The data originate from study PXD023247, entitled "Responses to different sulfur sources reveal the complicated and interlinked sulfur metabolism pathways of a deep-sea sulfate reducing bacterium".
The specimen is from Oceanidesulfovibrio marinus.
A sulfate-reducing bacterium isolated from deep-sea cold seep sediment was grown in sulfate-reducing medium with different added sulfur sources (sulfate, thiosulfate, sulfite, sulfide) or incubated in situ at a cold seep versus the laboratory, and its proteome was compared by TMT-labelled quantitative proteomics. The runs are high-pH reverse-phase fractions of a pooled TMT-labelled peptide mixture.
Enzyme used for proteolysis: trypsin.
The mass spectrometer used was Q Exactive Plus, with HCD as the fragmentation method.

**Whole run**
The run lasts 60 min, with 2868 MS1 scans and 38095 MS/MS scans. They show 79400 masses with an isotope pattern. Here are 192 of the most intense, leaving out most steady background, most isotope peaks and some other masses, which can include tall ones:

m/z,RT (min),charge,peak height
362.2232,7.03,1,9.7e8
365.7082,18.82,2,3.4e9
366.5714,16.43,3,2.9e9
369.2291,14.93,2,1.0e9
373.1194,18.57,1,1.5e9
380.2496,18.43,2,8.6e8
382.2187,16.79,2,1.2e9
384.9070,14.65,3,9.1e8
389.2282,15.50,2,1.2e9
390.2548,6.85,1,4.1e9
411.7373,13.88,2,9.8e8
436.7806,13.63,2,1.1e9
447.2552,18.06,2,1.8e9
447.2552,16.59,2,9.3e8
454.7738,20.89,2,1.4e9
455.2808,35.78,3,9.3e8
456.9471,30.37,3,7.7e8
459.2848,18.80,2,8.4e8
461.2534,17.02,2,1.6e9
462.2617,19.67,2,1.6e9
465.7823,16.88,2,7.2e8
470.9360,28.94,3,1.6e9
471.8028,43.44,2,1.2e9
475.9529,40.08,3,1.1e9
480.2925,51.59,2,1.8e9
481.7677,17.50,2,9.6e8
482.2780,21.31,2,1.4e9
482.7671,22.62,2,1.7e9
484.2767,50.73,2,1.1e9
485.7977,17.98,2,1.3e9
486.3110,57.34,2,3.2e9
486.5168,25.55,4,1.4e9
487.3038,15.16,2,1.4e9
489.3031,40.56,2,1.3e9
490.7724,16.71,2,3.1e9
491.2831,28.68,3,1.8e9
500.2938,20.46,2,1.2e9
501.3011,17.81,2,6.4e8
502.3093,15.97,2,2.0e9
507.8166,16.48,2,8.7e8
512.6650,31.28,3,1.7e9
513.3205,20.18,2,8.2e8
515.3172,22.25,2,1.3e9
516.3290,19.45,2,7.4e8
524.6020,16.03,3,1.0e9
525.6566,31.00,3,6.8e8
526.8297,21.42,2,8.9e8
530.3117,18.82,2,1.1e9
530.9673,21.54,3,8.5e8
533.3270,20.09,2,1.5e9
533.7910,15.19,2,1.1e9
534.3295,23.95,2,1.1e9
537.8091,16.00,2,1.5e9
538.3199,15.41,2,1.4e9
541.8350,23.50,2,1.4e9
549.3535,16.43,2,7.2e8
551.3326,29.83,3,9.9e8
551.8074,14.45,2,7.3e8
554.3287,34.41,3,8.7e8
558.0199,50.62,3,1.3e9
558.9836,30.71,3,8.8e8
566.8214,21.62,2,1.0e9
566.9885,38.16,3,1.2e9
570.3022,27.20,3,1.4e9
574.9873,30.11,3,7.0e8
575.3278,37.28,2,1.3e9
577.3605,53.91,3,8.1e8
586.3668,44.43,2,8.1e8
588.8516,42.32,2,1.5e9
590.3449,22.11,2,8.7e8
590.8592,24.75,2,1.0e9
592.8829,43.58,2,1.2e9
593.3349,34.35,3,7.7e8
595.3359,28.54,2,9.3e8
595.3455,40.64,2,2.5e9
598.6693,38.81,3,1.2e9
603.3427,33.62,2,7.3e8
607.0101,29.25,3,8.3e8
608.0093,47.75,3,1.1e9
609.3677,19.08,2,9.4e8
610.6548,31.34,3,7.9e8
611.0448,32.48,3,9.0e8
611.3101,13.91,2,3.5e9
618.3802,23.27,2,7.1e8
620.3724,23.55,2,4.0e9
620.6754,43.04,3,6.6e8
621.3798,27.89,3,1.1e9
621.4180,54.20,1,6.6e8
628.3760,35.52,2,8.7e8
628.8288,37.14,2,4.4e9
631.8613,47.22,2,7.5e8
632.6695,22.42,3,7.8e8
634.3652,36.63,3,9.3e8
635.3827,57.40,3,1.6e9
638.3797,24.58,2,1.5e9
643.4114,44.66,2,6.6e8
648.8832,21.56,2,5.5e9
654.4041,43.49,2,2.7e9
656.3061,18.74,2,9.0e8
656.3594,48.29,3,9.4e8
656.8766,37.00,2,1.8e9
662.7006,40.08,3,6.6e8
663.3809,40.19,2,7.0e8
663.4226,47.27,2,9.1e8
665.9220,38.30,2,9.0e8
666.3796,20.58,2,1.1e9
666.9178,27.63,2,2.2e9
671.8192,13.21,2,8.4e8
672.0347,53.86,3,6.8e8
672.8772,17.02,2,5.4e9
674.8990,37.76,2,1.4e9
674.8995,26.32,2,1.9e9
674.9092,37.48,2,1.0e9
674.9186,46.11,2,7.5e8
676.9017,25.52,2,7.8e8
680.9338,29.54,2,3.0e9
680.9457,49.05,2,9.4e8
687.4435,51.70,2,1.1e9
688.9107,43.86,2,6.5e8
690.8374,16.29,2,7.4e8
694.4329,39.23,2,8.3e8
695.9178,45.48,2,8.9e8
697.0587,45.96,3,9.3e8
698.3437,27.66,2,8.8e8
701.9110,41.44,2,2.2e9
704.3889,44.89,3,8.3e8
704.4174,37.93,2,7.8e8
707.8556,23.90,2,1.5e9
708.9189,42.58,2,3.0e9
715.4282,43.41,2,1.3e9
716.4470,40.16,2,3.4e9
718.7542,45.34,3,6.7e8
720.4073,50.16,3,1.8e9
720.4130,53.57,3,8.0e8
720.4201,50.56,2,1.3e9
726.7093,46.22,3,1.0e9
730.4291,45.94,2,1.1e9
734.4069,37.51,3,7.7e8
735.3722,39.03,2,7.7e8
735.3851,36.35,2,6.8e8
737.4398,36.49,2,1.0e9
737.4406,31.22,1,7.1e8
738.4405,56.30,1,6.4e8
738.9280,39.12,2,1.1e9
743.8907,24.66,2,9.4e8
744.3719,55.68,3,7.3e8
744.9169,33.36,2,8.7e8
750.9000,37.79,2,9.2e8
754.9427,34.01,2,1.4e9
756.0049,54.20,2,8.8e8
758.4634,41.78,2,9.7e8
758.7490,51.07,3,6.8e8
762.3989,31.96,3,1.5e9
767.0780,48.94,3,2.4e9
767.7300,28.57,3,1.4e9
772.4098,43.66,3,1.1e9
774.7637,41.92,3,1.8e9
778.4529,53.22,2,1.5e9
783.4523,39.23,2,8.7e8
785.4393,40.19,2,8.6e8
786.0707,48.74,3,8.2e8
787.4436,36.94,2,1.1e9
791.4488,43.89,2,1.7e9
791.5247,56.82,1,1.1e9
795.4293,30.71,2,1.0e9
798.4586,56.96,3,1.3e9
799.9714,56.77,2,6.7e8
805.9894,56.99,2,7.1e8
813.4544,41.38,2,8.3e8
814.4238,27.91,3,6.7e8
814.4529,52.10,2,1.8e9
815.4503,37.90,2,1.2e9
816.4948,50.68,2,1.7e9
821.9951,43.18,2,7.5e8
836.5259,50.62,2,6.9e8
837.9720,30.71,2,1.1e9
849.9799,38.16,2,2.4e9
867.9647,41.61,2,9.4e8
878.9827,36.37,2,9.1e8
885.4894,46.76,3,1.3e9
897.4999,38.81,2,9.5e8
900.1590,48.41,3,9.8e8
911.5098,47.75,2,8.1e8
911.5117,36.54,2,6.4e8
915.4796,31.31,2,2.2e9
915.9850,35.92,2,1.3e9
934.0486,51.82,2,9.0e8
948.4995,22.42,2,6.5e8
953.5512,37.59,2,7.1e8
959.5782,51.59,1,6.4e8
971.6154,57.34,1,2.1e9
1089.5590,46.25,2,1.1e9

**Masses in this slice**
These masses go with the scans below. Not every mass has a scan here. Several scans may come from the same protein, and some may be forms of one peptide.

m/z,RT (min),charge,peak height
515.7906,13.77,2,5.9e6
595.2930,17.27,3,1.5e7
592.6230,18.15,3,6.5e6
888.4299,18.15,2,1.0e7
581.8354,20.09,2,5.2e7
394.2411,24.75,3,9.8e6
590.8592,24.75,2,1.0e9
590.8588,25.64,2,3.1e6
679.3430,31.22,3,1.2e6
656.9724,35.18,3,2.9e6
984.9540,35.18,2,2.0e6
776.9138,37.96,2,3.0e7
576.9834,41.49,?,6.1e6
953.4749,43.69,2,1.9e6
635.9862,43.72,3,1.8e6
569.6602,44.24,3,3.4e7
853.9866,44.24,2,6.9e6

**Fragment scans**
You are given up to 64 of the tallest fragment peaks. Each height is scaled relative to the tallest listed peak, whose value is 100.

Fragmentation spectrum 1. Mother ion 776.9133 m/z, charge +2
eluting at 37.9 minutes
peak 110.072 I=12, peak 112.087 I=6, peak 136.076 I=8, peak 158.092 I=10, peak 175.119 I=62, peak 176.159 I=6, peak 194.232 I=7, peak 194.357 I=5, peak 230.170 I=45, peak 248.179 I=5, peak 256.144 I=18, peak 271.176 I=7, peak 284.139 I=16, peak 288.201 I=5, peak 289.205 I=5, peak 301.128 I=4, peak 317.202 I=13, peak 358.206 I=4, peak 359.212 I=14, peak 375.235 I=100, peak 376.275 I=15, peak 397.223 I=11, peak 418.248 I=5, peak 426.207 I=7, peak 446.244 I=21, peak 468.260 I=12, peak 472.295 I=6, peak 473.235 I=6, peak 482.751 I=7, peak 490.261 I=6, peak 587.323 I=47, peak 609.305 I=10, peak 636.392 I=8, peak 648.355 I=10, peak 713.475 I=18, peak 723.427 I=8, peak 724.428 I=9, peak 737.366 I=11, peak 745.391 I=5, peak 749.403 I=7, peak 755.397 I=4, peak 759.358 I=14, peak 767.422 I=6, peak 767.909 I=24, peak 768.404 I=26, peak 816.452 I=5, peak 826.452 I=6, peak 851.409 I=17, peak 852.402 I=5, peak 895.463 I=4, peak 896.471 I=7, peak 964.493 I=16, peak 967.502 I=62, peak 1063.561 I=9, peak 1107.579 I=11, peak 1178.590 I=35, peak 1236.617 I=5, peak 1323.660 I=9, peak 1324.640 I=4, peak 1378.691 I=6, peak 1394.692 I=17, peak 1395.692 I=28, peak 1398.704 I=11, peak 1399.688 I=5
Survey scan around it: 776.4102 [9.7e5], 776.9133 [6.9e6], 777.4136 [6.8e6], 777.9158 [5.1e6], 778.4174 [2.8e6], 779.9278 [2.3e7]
Match: (tmt)-SEYQNLVDSLR
Confidence: 0.99
Other possibilities: n/a
Source protein: OmpA-like domain-containing protein (E8L03_17155, A0ABX6NLI8)
Matched peaks:
ion	m/z
imm. R-NH3	112.09
imm. Y	136.08
y1-NH3	158.09
y1	175.12
tag ion	230.17
y2-NH3	271.18
y2	288.20
a1	289.21
b1	317.20
y3-NH3	358.21
y3	375.24
a2	418.25
b2	446.24
y4-NH3	473.24
y4	490.26
b3	609.31
b4	737.37
precursor-H2O++	767.91
precursor-NH3++	768.40
y7	816.45
b5	851.41
b6	964.49
b7	1063.56
y9	1107.58
b8	1178.59
y10	1236.62
b10	1378.69

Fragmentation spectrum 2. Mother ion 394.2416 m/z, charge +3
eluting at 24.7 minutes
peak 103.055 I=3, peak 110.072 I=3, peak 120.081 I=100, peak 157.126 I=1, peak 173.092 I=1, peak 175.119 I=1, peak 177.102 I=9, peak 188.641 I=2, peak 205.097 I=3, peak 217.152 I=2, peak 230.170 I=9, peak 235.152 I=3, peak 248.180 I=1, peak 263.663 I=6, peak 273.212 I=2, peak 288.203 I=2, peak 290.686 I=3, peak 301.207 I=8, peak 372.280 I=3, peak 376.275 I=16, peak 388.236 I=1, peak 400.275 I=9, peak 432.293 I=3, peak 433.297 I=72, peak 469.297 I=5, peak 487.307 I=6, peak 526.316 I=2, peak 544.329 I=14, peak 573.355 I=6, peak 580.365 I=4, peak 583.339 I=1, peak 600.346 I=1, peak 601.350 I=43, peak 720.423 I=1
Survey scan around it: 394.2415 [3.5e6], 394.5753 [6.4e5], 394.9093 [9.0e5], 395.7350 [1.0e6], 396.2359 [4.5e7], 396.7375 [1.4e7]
Match: (tmt)-AVSGGFGK(tmt)
Confidence: 0.99
Other possibilities: n/a
Source protein: Carboxypeptidase regulatory-like domain-containing protein (E8L03_08580, A0ABX6NEH2)
Matched peaks:
ion	m/z
imm. F	120.08
internal-GF-CO	177.10
y1++	188.64
internal-GF	205.10
y2++	217.15
tag ion	230.17
a1	273.21
y3++	290.69
b1	301.21
a2	372.28
y1	376.28
precursor-H2O+++	388.24
b2	400.28
y2	433.30
b3-H2O	469.30
b3	487.31
b4-H2O	526.32
b4	544.33
a5	573.36
y3	580.37
b5-H2O	583.34
b5	601.35

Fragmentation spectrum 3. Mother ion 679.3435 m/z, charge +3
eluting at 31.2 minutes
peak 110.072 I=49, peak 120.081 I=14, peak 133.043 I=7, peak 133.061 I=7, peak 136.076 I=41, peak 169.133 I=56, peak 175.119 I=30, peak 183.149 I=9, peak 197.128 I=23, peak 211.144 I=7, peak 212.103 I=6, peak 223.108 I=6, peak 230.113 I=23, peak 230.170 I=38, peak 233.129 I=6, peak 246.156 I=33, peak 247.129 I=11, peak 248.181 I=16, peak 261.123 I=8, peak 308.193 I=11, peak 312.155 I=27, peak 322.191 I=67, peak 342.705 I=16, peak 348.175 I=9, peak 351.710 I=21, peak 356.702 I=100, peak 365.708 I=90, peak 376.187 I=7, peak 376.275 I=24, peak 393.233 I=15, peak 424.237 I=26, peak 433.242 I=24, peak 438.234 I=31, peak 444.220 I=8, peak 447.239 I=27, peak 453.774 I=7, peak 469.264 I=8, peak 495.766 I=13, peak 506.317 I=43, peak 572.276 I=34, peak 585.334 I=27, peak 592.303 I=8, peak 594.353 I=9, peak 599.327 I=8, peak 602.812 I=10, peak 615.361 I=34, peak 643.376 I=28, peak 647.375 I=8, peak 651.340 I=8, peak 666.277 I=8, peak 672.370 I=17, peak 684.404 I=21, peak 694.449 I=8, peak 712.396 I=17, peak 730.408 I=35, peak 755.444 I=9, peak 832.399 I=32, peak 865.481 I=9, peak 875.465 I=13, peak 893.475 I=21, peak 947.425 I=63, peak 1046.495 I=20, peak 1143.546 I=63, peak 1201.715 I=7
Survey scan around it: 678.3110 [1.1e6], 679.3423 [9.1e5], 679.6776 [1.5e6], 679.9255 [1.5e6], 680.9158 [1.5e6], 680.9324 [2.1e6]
Match: (tmt)-YIHSYPVDC(cam)SPLEAR
Confidence: 0.99
Other possibilities: n/a
Source protein: Glycosyltransferase (E8L03_13075, A0ABX6NGQ2)
Matched peaks:
ion	m/z
imm. H	110.07
imm. C(cam)	133.04
imm. Y	136.08
internal-PV-CO	169.13
y1	175.12
internal-PL-CO	183.15
internal-PV	197.13
internal-PL	211.14
tag ion	230.17
internal-YP-CO	233.13
y2	246.16
internal-YP	261.12
internal-PVD	312.16
b3++	322.19
b4-H2O++	356.70
b4++	365.71
b1	393.23
b5-H2O++	438.23
b5++	447.24
b6++	495.77
b2	506.32
y10++	572.28
y5	585.33
b8++	602.81
b3	643.38
y6	672.37
b4-H2O	712.40
b4	730.41
y7	832.40
a5	865.48
b5-H2O	875.47
b5	893.48
y8	947.43
y9	1046.50
y10	1143.55

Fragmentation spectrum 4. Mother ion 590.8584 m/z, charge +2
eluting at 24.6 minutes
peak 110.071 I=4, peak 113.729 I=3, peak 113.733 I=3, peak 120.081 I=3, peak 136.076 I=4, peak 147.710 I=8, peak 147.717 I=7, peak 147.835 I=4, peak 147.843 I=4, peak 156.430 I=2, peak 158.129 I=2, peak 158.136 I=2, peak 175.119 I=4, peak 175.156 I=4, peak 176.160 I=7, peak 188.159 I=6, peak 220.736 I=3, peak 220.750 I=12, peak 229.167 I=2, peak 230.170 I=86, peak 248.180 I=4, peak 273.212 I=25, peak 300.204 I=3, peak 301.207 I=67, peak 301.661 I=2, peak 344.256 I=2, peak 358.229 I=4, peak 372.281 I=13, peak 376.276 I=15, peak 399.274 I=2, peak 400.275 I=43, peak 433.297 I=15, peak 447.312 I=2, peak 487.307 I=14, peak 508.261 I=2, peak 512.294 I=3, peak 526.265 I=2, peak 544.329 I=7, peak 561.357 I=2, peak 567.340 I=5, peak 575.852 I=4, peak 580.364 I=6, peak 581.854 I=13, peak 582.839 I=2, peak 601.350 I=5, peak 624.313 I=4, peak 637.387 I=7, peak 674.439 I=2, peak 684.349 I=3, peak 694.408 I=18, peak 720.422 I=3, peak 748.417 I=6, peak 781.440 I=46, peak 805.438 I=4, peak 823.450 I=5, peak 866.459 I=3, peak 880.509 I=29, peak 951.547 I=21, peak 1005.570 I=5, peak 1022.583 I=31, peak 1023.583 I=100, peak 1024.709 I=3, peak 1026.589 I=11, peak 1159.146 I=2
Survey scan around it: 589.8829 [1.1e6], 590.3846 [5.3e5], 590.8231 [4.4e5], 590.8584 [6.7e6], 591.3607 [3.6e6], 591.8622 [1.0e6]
The same neutral mass as scan 2, in a different charge state and at about the same time. The peaks in common include that scan's b1, b2, b3, b4, b5, y1, y2 and y3.
Match: (tmt)-AVSGGFGK(tmt)
Confidence: 0.99
Other possibilities: n/a
Source protein: Carboxypeptidase regulatory-like domain-containing protein (E8L03_08580, A0ABX6NEH2)
Matched peaks:
ion	m/z
imm. F	120.08
tag ion	230.17
a1	273.21
b1	301.21
a2	372.28
y1	376.28
b2	400.28
y2	433.30
b3	487.31
b4	544.33
y3	580.36
precursor-H2O++	581.85
b5	601.35
y4	637.39
y5	694.41
a6	720.42
b6	748.42
y6	781.44
b7	805.44
y7	880.51

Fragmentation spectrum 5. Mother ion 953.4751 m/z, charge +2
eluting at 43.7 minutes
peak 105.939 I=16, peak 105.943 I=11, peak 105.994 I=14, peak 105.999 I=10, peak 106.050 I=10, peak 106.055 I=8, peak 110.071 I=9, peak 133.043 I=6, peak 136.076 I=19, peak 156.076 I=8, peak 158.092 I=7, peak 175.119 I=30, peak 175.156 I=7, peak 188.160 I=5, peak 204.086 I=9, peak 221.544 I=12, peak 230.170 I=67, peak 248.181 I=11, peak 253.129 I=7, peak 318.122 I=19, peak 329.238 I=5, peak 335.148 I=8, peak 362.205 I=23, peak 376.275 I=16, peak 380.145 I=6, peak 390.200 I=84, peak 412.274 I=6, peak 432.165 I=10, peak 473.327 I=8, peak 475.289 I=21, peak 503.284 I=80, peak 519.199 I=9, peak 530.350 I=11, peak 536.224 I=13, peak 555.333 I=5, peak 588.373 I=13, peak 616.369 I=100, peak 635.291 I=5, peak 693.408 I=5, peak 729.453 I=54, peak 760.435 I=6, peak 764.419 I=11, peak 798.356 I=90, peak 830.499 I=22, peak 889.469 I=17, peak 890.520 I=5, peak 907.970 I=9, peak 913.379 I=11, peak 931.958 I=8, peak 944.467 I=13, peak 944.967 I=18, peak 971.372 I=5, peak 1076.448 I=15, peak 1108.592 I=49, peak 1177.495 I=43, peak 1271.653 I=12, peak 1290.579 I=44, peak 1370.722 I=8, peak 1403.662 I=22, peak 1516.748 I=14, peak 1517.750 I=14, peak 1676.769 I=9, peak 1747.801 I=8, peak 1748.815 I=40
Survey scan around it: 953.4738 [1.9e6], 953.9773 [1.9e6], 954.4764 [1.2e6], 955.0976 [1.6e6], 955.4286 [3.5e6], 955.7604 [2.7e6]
Match: (tmt)-C(cam)LIITYDYVSNC(cam)R
Confidence: 0.99
Other possibilities: n/a
Source protein: Carboxypeptidase regulatory-like domain-containing protein (E8L03_08580, A0ABX6NEH2)
Matched peaks:
ion	m/z
imm. C(cam)	133.04
imm. Y	136.08
y1-NH3	158.09
y1	175.12
tag ion	230.17
y2-NH3	318.12
y2	335.15
a1	362.21
internal-TYD	380.15
b1	390.20
y3-NH3	432.17
a2	475.29
b2	503.28
y4-NH3	519.20
y4	536.22
a3	588.37
b3	616.37
y5	635.29
b4	729.45
y6	798.36
b5	830.50
y7	913.38
precursor-H2O++	944.47
precursor-NH3++	944.97
y8	1076.45
b7	1108.59
y9	1177.50
b8	1271.65
y10	1290.58
b9	1370.72
y11	1403.66
y12	1516.75
y12 iso1	1517.75

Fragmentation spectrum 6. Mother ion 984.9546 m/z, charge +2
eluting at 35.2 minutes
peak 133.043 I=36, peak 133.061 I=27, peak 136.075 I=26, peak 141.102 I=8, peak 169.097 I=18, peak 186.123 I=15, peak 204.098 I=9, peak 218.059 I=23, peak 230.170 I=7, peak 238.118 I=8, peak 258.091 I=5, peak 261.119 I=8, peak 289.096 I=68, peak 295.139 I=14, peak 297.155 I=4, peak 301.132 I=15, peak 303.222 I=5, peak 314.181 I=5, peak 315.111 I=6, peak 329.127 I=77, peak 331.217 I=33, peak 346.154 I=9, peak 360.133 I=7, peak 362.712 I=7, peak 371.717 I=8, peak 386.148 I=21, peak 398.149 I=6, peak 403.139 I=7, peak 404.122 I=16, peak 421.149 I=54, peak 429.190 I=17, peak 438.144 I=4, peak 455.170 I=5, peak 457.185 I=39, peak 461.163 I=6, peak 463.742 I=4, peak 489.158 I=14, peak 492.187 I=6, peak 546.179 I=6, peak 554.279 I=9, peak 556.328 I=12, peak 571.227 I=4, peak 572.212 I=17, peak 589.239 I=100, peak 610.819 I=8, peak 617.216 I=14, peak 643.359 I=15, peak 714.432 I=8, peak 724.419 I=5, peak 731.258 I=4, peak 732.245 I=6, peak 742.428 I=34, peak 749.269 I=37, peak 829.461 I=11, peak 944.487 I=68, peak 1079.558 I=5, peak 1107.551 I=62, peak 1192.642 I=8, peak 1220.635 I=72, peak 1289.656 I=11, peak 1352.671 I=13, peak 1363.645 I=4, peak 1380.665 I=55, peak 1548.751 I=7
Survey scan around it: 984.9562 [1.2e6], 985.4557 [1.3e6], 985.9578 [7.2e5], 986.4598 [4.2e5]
Match: (tmt)-TPQSVSDYIC(cam)PAC(cam)GAN
Confidence: 0.99
Other possibilities: n/a
Source protein: Glycosyltransferase (E8L03_13075, A0ABX6NGQ2)
Matched peaks:
ion	m/z
imm. C(cam)	133.04
y1	133.06
imm. Y	136.08
internal-PA-CO	141.10
internal-PA	169.10
y2	204.10
internal-C(cam)G	218.06
tag ion	230.17
internal-C(cam)P	258.09
y3	261.12
internal-AC(cam)G	289.10
a1	303.22
internal-C(cam)PA	329.13
b1	331.22
internal-AC(cam)GA	360.13
internal-PAC(cam)G	386.15
y4-H2O	403.14
y4-NH3	404.12
y4	421.15
internal-PAC(cam)GA	457.19
internal-C(cam)PAC(cam)	489.16
y5	492.19
b3	556.33
y6-NH3	572.21
y6	589.24
b4	643.36
a5	714.43
b5-H2O	724.42
y7-NH3	732.25
b5	742.43
y7	749.27
b6	829.46
b7	944.49
a8	1079.56
b8	1107.55
a9	1192.64
b9	1220.64
a10	1352.67
b10-NH3	1363.65
b10	1380.67
b12	1548.75

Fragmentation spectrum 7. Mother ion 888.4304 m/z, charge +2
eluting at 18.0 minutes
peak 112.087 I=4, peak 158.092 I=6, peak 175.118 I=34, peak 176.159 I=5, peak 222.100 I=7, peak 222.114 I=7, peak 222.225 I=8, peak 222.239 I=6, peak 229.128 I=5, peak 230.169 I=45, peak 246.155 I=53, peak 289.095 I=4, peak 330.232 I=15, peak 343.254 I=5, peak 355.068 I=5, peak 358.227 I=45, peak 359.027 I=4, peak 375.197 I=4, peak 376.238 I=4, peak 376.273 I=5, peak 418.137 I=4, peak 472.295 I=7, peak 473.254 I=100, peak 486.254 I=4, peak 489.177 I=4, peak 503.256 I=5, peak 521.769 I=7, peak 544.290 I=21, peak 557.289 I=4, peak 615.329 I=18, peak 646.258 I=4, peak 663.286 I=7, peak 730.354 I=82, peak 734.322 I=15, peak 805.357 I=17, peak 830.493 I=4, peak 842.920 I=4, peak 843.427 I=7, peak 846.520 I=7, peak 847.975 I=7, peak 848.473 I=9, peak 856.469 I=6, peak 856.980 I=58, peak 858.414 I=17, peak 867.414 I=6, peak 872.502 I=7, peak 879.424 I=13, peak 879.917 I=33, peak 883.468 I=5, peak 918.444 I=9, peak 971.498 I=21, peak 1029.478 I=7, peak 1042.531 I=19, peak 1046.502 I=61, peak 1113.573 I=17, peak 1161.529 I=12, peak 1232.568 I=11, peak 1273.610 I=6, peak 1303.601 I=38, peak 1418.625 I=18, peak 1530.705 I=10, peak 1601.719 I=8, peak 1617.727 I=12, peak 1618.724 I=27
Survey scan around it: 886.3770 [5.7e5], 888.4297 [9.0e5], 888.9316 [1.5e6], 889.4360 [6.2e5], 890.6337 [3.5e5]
Match: (tmt)-QDAADQLAAC(cam)QEAR
Confidence: 0.99
Other possibilities: n/a
Source protein: OmpA-like domain-containing protein (E8L03_17155, A0ABX6NLI8)
Matched peaks:
ion	m/z
imm. R-NH3	112.09
y1-NH3	158.09
y1	175.12
y2-NH3	229.13
tag ion	230.17
y2	246.16
internal-C(cam)Q	289.10
a1	330.23
b1	358.23
y3	375.20
internal-C(cam)QE	418.14
b2	473.25
internal-AC(cam)QE	489.18
y4	503.26
b3	544.29
b4	615.33
y5-NH3	646.26
y5	663.29
b5	730.35
y6	734.32
y7	805.36
b6	858.41
precursor-H2O++	879.42
precursor-NH3++	879.92
y8	918.44
b7	971.50
y9-NH3	1029.48
b8	1042.53
y9	1046.50
b9	1113.57
y10	1161.53
y11	1232.57
b10	1273.61
y12	1303.60
y13	1418.63
b12	1530.71

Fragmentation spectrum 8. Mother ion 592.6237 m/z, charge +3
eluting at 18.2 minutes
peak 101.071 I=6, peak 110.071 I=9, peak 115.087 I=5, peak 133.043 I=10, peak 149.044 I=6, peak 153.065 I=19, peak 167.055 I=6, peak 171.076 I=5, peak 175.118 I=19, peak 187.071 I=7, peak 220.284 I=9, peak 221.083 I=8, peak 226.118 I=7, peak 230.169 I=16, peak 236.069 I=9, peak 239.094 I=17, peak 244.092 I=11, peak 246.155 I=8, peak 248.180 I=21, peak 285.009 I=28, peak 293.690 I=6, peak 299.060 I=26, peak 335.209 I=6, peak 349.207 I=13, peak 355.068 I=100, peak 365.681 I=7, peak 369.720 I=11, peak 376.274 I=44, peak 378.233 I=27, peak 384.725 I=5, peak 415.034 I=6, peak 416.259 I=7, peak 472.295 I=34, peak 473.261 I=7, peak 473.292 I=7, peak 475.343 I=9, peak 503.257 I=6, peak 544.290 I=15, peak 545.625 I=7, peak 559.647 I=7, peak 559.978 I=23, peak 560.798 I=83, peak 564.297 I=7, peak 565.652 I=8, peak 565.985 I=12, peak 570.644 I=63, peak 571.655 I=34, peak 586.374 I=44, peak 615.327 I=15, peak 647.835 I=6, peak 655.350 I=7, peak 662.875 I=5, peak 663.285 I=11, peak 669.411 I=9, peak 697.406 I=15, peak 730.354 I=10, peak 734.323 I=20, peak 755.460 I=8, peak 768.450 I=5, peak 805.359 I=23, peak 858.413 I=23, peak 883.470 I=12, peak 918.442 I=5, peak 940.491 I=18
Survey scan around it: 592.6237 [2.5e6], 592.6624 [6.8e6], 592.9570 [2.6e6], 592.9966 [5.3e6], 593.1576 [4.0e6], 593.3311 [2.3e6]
The same neutral mass as scan 7, at another charge and at about the same time. The peaks in common include scan 7's b6, y1, y2, y4, y5, y6, y7 and y8.
Match: (tmt)-QDAADQLAAC(cam)QEAR
Confidence: 0.99
Other possibilities: n/a
Source protein: OmpA-like domain-containing protein (E8L03_17155, A0ABX6NLI8)
Matched peaks:
ion	m/z
imm. Q	101.07
imm. C(cam)	133.04
y1	175.12
tag ion	230.17
y2	246.16
y4	503.26
b3	544.29
b4	615.33
y5	663.29
b5	730.35
y6	734.32
y7	805.36
b6	858.41
y8	918.44

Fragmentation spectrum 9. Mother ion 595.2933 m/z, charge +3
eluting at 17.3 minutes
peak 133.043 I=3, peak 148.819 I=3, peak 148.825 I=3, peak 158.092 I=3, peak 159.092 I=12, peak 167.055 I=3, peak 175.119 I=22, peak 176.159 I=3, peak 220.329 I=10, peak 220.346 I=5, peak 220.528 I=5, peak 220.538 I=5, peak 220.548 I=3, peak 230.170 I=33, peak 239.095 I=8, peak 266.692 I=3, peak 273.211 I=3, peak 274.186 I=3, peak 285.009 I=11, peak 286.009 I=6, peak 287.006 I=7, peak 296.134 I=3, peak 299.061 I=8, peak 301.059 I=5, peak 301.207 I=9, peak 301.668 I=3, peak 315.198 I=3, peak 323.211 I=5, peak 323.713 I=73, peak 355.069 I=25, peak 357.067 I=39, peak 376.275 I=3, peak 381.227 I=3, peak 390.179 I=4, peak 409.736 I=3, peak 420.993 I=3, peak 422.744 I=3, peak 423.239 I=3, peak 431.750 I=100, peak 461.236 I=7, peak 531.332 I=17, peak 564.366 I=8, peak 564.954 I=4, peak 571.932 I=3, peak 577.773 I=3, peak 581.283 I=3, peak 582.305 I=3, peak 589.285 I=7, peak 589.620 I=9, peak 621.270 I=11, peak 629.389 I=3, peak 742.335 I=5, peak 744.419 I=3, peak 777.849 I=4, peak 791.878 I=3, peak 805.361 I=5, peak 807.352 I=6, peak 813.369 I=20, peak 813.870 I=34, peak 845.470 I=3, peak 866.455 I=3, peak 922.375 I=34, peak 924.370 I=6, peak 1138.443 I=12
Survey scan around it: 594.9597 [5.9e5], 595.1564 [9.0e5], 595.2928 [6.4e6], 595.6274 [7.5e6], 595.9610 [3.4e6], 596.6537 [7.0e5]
Match: (tmt)-AC(cam)C(cam)WDTDNK(tmt)R
Confidence: 0.99
Other possibilities: n/a
Source protein: Glycosyltransferase (E8L03_13075, A0ABX6NGQ2)
Matched peaks:
ion	m/z
imm. C(cam)	133.04
y1-NH3	158.09
imm. W	159.09
y1	175.12
tag ion	230.17
y2++	266.69
a1	273.21
b1	301.21
y3-NH3++	315.20
y3++	323.71
y4++	381.23
y5-H2O++	422.74
y5-NH3++	423.24
y5++	431.75
b2	461.24
y7++	582.31
precursor-H2O+++	589.29
precursor-NH3+++	589.62
b3	621.27
y3-NH3	629.39
y9++	742.34
y4-NH3	744.42
b4	807.35
y5-NH3	845.47
b5	922.38
b7	1138.44

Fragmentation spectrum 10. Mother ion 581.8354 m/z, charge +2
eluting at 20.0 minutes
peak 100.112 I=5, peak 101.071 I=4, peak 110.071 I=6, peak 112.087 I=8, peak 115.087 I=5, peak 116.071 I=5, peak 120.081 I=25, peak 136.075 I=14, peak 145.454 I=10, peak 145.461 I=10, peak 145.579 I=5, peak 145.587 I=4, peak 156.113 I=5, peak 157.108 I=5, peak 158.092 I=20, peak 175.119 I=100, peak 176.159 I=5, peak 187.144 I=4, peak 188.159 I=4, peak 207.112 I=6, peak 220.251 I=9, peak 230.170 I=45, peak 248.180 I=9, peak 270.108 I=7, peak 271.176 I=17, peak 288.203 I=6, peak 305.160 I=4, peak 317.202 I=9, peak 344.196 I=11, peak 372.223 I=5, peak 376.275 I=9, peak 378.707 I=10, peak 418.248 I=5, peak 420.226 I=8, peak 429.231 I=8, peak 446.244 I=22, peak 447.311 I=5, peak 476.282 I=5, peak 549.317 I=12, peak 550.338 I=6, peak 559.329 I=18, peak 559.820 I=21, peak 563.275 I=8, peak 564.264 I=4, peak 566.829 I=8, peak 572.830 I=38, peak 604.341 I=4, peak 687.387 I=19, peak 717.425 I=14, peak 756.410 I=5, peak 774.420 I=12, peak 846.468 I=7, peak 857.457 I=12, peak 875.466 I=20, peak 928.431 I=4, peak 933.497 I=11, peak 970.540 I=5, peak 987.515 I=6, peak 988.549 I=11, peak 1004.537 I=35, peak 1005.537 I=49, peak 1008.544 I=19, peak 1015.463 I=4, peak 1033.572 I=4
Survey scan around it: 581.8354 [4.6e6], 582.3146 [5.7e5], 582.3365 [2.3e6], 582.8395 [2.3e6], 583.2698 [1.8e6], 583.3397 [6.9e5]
Match: (tmt)-SELQSTLR
Confidence: 0.99
Other possibilities: n/a
Source protein: OmpA-like domain-containing protein (E8L03_17155, A0ABX6NLI8)
Matched peaks:
ion	m/z
imm. Q	101.07
imm. R-NH3	112.09
y1-H2O	157.11
y1-NH3	158.09
y1	175.12
tag ion	230.17
y2-NH3	271.18
y2	288.20
b1	317.20
y3-NH3	372.22
a2	418.25
b2	446.24
y4	476.28
b3	559.33
precursor-H2O++	572.83
y5	604.34
b4	687.39
y6	717.43
b5-H2O	756.41
b5	774.42
y7	846.47
b6-H2O	857.46
b6	875.47
b7-H2O	970.54
b7	988.55

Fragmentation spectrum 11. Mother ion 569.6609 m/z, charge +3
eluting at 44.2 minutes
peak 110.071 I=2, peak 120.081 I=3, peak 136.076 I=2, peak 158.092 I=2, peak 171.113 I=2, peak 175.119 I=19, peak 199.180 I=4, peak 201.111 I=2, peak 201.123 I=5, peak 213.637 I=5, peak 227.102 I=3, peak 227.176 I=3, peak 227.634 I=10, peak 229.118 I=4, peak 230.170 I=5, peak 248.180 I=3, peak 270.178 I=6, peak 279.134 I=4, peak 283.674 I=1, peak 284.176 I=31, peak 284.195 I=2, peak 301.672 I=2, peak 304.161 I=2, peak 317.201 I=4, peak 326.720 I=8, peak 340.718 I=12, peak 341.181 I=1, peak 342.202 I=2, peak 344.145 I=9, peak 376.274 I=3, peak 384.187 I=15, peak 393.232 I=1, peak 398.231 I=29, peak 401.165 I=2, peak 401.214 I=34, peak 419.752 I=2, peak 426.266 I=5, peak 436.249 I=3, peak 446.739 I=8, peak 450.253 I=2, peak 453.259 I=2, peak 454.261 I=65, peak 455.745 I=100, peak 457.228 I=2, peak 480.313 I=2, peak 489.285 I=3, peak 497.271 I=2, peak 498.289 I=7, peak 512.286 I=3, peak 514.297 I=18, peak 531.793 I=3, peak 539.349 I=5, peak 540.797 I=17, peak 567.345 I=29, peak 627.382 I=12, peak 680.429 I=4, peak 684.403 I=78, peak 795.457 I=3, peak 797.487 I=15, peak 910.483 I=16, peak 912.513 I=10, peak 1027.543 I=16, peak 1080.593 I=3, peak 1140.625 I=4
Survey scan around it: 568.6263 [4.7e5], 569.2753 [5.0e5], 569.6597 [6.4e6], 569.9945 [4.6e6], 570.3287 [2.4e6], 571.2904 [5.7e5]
Match: (tmt)-SHLLDDIGLLPER
Confidence: 0.99
Other possibilities: n/a
Source protein: Glycosyltransferase (E8L03_13075, A0ABX6NGQ2)
Matched peaks:
ion	m/z
imm. H	110.07
y1-NH3	158.09
internal-IG	171.11
y1	175.12
internal-LL-CO	199.18
y3++	201.11
internal-LD-CO	201.12
internal-PE	227.10
internal-LL	227.18
b2++	227.63
internal-LD	229.12
tag ion	230.17
b3++	284.18
internal-IGL	284.20
y2	304.16
b1	317.20
b4++	340.72
internal-LLD	342.20
internal-LDD	344.15
y3-NH3	384.19
b5++	398.23
internal-DDIG	401.17
y3	401.21
a2	426.27
b2-H2O	436.25
b6-H2O++	446.74
b2	454.26
b6++	455.75
internal-LLDD	457.23
y4-NH3	497.27
b7++	512.29
y4	514.30
b8-H2O++	531.79
a3	539.35
b8++	540.80
b3	567.35
y5	627.38
b4	680.43
y6	684.40
b5	795.46
y7	797.49
b6	910.48
y8	912.51
y9	1027.54
b8	1080.59
y10	1140.63

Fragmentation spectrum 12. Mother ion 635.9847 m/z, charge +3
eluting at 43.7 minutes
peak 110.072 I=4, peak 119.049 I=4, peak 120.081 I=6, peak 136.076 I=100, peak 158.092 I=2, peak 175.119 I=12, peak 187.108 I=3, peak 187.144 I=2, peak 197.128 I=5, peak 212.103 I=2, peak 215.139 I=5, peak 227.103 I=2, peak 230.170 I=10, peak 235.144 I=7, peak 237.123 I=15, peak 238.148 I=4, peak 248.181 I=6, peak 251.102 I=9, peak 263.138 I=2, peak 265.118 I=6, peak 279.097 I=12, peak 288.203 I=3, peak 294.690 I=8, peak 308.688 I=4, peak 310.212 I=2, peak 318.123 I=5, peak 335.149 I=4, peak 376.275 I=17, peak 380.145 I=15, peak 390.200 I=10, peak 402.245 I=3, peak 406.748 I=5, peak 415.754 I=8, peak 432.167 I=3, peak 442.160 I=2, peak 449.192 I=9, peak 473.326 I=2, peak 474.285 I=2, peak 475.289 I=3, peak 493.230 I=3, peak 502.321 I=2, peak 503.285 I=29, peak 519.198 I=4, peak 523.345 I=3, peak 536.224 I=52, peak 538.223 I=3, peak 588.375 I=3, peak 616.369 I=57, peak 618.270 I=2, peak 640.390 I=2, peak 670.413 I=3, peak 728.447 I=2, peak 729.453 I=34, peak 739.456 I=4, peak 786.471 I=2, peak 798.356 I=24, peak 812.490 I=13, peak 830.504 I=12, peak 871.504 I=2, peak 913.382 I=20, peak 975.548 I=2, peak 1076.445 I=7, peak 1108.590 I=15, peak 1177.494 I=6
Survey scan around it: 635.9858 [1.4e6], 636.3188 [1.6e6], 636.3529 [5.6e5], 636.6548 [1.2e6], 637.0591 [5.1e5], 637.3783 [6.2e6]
The same neutral mass as scan 5, in a different charge state and at about the same time. Shared peaks include scan 5's b7, y1, y2, y4, y6, y7, y8 and y9.
Match: (tmt)-C(cam)LIITYDYVSNC(cam)R
Confidence: 0.99
Other possibilities: n/a
Source protein: Carboxypeptidase regulatory-like domain-containing protein (E8L03_08580, A0ABX6NEH2)
Matched peaks:
ion	m/z
imm. Y	136.08
y1-NH3	158.09
y1	175.12
internal-VS	187.11
internal-IT-CO	187.14
internal-IT-H2O	197.13
internal-IT	215.14
tag ion	230.17
internal-YV-CO	235.14
internal-TY-CO	237.12
internal-YD-CO	251.10
internal-YV	263.14
internal-TY	265.12
internal-YD	279.10
y2-NH3	318.12
y2	335.15
internal-TYD	380.15
b1	390.20
y3-NH3	432.17
internal-YDY	442.16
y3	449.19
a2	475.29
internal-ITYD	493.23
b2	503.29
y4-NH3	519.20
y4	536.22
a3	588.38
b3	616.37
y5-NH3	618.27
b4	729.45
y6	798.36
b5-H2O	812.49
b5	830.50
y7	913.38
b6-H2O	975.55
y8	1076.45
b7	1108.59
y9	1177.49

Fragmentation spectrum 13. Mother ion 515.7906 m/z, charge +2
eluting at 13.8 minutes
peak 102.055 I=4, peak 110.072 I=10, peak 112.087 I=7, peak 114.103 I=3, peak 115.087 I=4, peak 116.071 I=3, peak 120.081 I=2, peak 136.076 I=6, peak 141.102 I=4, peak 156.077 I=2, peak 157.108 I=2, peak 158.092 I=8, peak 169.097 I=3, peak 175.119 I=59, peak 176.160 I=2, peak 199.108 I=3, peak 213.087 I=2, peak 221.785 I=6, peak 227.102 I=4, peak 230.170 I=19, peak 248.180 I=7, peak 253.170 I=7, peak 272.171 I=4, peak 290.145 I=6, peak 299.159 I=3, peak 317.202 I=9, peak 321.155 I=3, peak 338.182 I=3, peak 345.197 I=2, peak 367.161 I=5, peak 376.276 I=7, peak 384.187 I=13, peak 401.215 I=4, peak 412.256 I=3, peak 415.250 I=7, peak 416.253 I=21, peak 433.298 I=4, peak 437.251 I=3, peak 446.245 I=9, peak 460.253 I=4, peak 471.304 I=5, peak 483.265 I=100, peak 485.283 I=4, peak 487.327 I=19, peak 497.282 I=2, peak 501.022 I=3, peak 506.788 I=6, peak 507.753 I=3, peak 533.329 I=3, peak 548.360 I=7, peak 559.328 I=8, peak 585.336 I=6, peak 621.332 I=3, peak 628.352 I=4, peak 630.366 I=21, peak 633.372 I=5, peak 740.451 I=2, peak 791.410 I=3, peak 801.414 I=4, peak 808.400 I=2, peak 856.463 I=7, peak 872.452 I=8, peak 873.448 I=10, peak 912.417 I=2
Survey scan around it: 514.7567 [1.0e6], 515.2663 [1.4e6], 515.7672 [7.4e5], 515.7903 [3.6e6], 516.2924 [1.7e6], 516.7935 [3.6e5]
Match: (tmt)-SELAPER
Confidence: 0.95
Other possibilities: n/a
Source protein: OmpA-like domain-containing protein (E8L03_17155, A0ABX6NLI8)
Matched peaks:
ion	m/z
imm. E	102.06
imm. R-NH3	112.09
y1-H2O	157.11
y1-NH3	158.09
y1	175.12
tag ion	230.17
b1	317.20
y3-NH3	384.19
y3	401.22
b2	446.25
precursor-H2O++	506.79
b3	559.33
y5	585.34
b4	630.37
b6	856.46

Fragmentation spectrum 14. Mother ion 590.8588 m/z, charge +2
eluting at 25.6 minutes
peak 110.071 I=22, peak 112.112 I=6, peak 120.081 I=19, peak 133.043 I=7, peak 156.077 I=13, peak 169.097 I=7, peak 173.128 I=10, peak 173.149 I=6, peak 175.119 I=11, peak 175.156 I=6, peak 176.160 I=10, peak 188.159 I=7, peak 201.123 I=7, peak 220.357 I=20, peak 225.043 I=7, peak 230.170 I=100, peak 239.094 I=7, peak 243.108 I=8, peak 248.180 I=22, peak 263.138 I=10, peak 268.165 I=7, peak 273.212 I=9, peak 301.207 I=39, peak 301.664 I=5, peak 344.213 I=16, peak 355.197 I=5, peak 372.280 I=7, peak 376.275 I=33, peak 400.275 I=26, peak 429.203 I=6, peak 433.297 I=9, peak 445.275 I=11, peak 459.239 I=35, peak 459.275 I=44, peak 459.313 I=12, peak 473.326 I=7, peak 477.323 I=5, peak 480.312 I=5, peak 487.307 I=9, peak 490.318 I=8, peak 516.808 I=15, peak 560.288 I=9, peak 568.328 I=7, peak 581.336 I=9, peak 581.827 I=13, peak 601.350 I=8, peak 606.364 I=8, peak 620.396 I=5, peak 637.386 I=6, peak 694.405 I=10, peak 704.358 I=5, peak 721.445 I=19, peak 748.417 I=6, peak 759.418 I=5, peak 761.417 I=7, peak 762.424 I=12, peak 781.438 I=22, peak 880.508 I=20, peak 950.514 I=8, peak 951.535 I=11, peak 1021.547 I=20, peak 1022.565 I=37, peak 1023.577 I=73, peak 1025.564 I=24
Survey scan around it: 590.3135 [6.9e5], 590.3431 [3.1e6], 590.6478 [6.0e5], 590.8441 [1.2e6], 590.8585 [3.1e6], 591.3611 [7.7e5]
Same neutral mass as scan 2, in a different charge state. The peaks in common include that scan's b1, b2, b3, b5, y1 and y2.
Match: (tmt)-AVSGGFGK(tmt)
Confidence: 0.99
Other possibilities: n/a
Source protein: Carboxypeptidase regulatory-like domain-containing protein (E8L03_08580, A0ABX6NEH2)
Matched peaks:
ion	m/z
imm. F	120.08
tag ion	230.17
a1	273.21
b1	301.21
a2	372.28
y1	376.28
b2	400.28
y2	433.30
a3	459.31
b3	487.31
b5	601.35
y4	637.39
y5	694.41
b6	748.42
y6	781.44
y7	880.51

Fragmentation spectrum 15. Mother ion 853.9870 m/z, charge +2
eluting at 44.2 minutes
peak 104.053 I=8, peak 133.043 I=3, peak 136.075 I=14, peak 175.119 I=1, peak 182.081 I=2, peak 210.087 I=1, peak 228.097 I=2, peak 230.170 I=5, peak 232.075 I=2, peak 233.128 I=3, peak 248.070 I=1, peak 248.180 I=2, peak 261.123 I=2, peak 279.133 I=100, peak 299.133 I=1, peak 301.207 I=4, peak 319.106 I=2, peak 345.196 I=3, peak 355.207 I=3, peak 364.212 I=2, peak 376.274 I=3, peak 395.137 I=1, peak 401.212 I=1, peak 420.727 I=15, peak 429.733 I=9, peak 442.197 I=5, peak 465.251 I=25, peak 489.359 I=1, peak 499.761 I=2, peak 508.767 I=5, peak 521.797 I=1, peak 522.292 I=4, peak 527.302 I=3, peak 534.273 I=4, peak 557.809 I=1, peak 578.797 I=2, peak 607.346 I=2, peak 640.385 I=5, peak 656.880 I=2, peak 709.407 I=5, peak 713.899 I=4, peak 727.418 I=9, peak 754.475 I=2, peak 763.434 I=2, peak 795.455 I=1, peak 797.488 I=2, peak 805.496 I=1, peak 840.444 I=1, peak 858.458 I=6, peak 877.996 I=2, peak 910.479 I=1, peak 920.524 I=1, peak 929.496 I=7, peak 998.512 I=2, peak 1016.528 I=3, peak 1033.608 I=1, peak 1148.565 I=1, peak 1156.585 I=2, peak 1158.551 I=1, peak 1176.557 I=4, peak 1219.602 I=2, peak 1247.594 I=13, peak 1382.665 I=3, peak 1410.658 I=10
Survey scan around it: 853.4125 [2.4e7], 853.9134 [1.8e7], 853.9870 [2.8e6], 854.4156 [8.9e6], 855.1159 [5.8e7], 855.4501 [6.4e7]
Same neutral mass as scan 11, at another charge and at about the same time. The peaks in common include scan 11's b5, b6, y1, y3 and y7.
Match: (tmt)-SHLLDDIGLLPER
Confidence: 0.90
Other possibilities: n/a
Source protein: Glycosyltransferase (E8L03_13075, A0ABX6NGQ2)
Matched peaks:
ion	m/z
y1	175.12
tag ion	230.17
y3	401.21
b5	795.46
y7	797.49
b6	910.48

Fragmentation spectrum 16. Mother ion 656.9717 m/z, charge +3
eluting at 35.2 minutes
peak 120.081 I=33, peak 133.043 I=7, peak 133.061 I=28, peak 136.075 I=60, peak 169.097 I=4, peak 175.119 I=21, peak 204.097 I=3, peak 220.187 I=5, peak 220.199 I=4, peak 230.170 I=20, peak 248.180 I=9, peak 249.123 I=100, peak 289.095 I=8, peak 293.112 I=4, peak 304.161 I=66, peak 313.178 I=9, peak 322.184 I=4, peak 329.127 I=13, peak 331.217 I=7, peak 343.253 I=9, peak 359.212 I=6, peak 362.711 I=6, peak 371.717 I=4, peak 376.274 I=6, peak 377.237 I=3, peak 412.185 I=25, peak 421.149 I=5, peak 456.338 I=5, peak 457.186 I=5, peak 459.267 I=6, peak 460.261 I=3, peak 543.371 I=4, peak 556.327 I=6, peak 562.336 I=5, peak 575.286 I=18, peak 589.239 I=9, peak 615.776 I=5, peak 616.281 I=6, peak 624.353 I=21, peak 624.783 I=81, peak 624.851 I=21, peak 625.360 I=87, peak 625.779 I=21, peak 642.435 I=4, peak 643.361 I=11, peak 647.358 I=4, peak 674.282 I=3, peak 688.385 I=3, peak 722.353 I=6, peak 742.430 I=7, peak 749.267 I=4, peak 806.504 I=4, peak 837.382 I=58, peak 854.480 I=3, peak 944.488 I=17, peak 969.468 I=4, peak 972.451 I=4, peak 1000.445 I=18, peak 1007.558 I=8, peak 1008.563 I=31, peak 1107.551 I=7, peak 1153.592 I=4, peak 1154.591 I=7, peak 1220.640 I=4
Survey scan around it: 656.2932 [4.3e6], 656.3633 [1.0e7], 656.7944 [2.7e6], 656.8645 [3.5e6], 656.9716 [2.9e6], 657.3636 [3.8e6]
The same neutral mass as scan 6, in a different charge state and at about the same time. Shared peaks include that scan's b7, b8, b9, y1, y2, y4, y6 and y7.
Match: (tmt)-TPQSVSDYIC(cam)PAC(cam)GAN
Confidence: 0.99
Other possibilities: n/a
Source protein: Glycosyltransferase (E8L03_13075, A0ABX6NGQ2)
Matched peaks:
ion	m/z
imm. C(cam)	133.04
y1	133.06
imm. Y	136.08
y2	204.10
tag ion	230.17
internal-AC(cam)G	289.10
internal-C(cam)PA	329.13
b1	331.22
y4	421.15
internal-PAC(cam)GA	457.19
b3	556.33
y6	589.24
b4	643.36
b5	742.43
y7	749.27
b7	944.49
b8	1107.55
b9	1220.64

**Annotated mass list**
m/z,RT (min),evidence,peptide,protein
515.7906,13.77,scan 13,(tmt)-SELAPER,OmpA-like domain-containing protein (A0ABX6NLI8)
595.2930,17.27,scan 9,(tmt)-AC(cam)C(cam)WDTDNK(tmt)R,Glycosyltransferase (A0ABX6NGQ2)
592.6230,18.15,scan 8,(tmt)-QDAADQLAAC(cam)QEAR,OmpA-like domain-containing protein (A0ABX6NLI8)
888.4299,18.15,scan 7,(tmt)-QDAADQLAAC(cam)QEAR,OmpA-like domain-containing protein (A0ABX6NLI8)
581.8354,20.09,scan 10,(tmt)-SELQSTLR,OmpA-like domain-containing protein (A0ABX6NLI8)
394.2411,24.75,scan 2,(tmt)-AVSGGFGK(tmt),Carboxypeptidase regulatory-like domain-containing protein (A0ABX6NEH2)
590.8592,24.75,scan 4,(tmt)-AVSGGFGK(tmt),Carboxypeptidase regulatory-like domain-containing protein (A0ABX6NEH2)
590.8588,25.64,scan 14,(tmt)-AVSGGFGK(tmt),Carboxypeptidase regulatory-like domain-containing protein (A0ABX6NEH2)
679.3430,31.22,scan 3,(tmt)-YIHSYPVDC(cam)SPLEAR,Glycosyltransferase (A0ABX6NGQ2)
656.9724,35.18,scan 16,(tmt)-TPQSVSDYIC(cam)PAC(cam)GAN,Glycosyltransferase (A0ABX6NGQ2)
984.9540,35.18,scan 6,(tmt)-TPQSVSDYIC(cam)PAC(cam)GAN,Glycosyltransferase (A0ABX6NGQ2)
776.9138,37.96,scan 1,(tmt)-SEYQNLVDSLR,OmpA-like domain-containing protein (A0ABX6NLI8)
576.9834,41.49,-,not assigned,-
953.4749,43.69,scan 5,(tmt)-C(cam)LIITYDYVSNC(cam)R,Carboxypeptidase regulatory-like domain-containing protein (A0ABX6NEH2)
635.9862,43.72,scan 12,(tmt)-C(cam)LIITYDYVSNC(cam)R,Carboxypeptidase regulatory-like domain-containing protein (A0ABX6NEH2)
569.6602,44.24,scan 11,(tmt)-SHLLDDIGLLPER,Glycosyltransferase (A0ABX6NGQ2)
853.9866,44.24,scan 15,(tmt)-SHLLDDIGLLPER,Glycosyltransferase (A0ABX6NGQ2)

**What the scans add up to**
- Scans 1, 7, 8, 10 and 13: 4 peptides of OmpA-like domain-containing protein (E8L03_17155, A0ABX6NLI8). These scans cover residues 230-243, 251-258, 262-272 and 370-376 of its 420 residues.
- Scans 2, 4, 5, 12 and 14: 2 peptides of Carboxypeptidase regulatory-like domain-containing protein (E8L03_08580, A0ABX6NEH2). These scans cover residues 30-50 of its 152 residues.
- Scans 3, 6, 9, 11, 15 and 16: 4 peptides of Glycosyltransferase (E8L03_13075, A0ABX6NGQ2). These scans cover residues 15-30, 74-83, 404-418 and 805-817 of its 950 residues.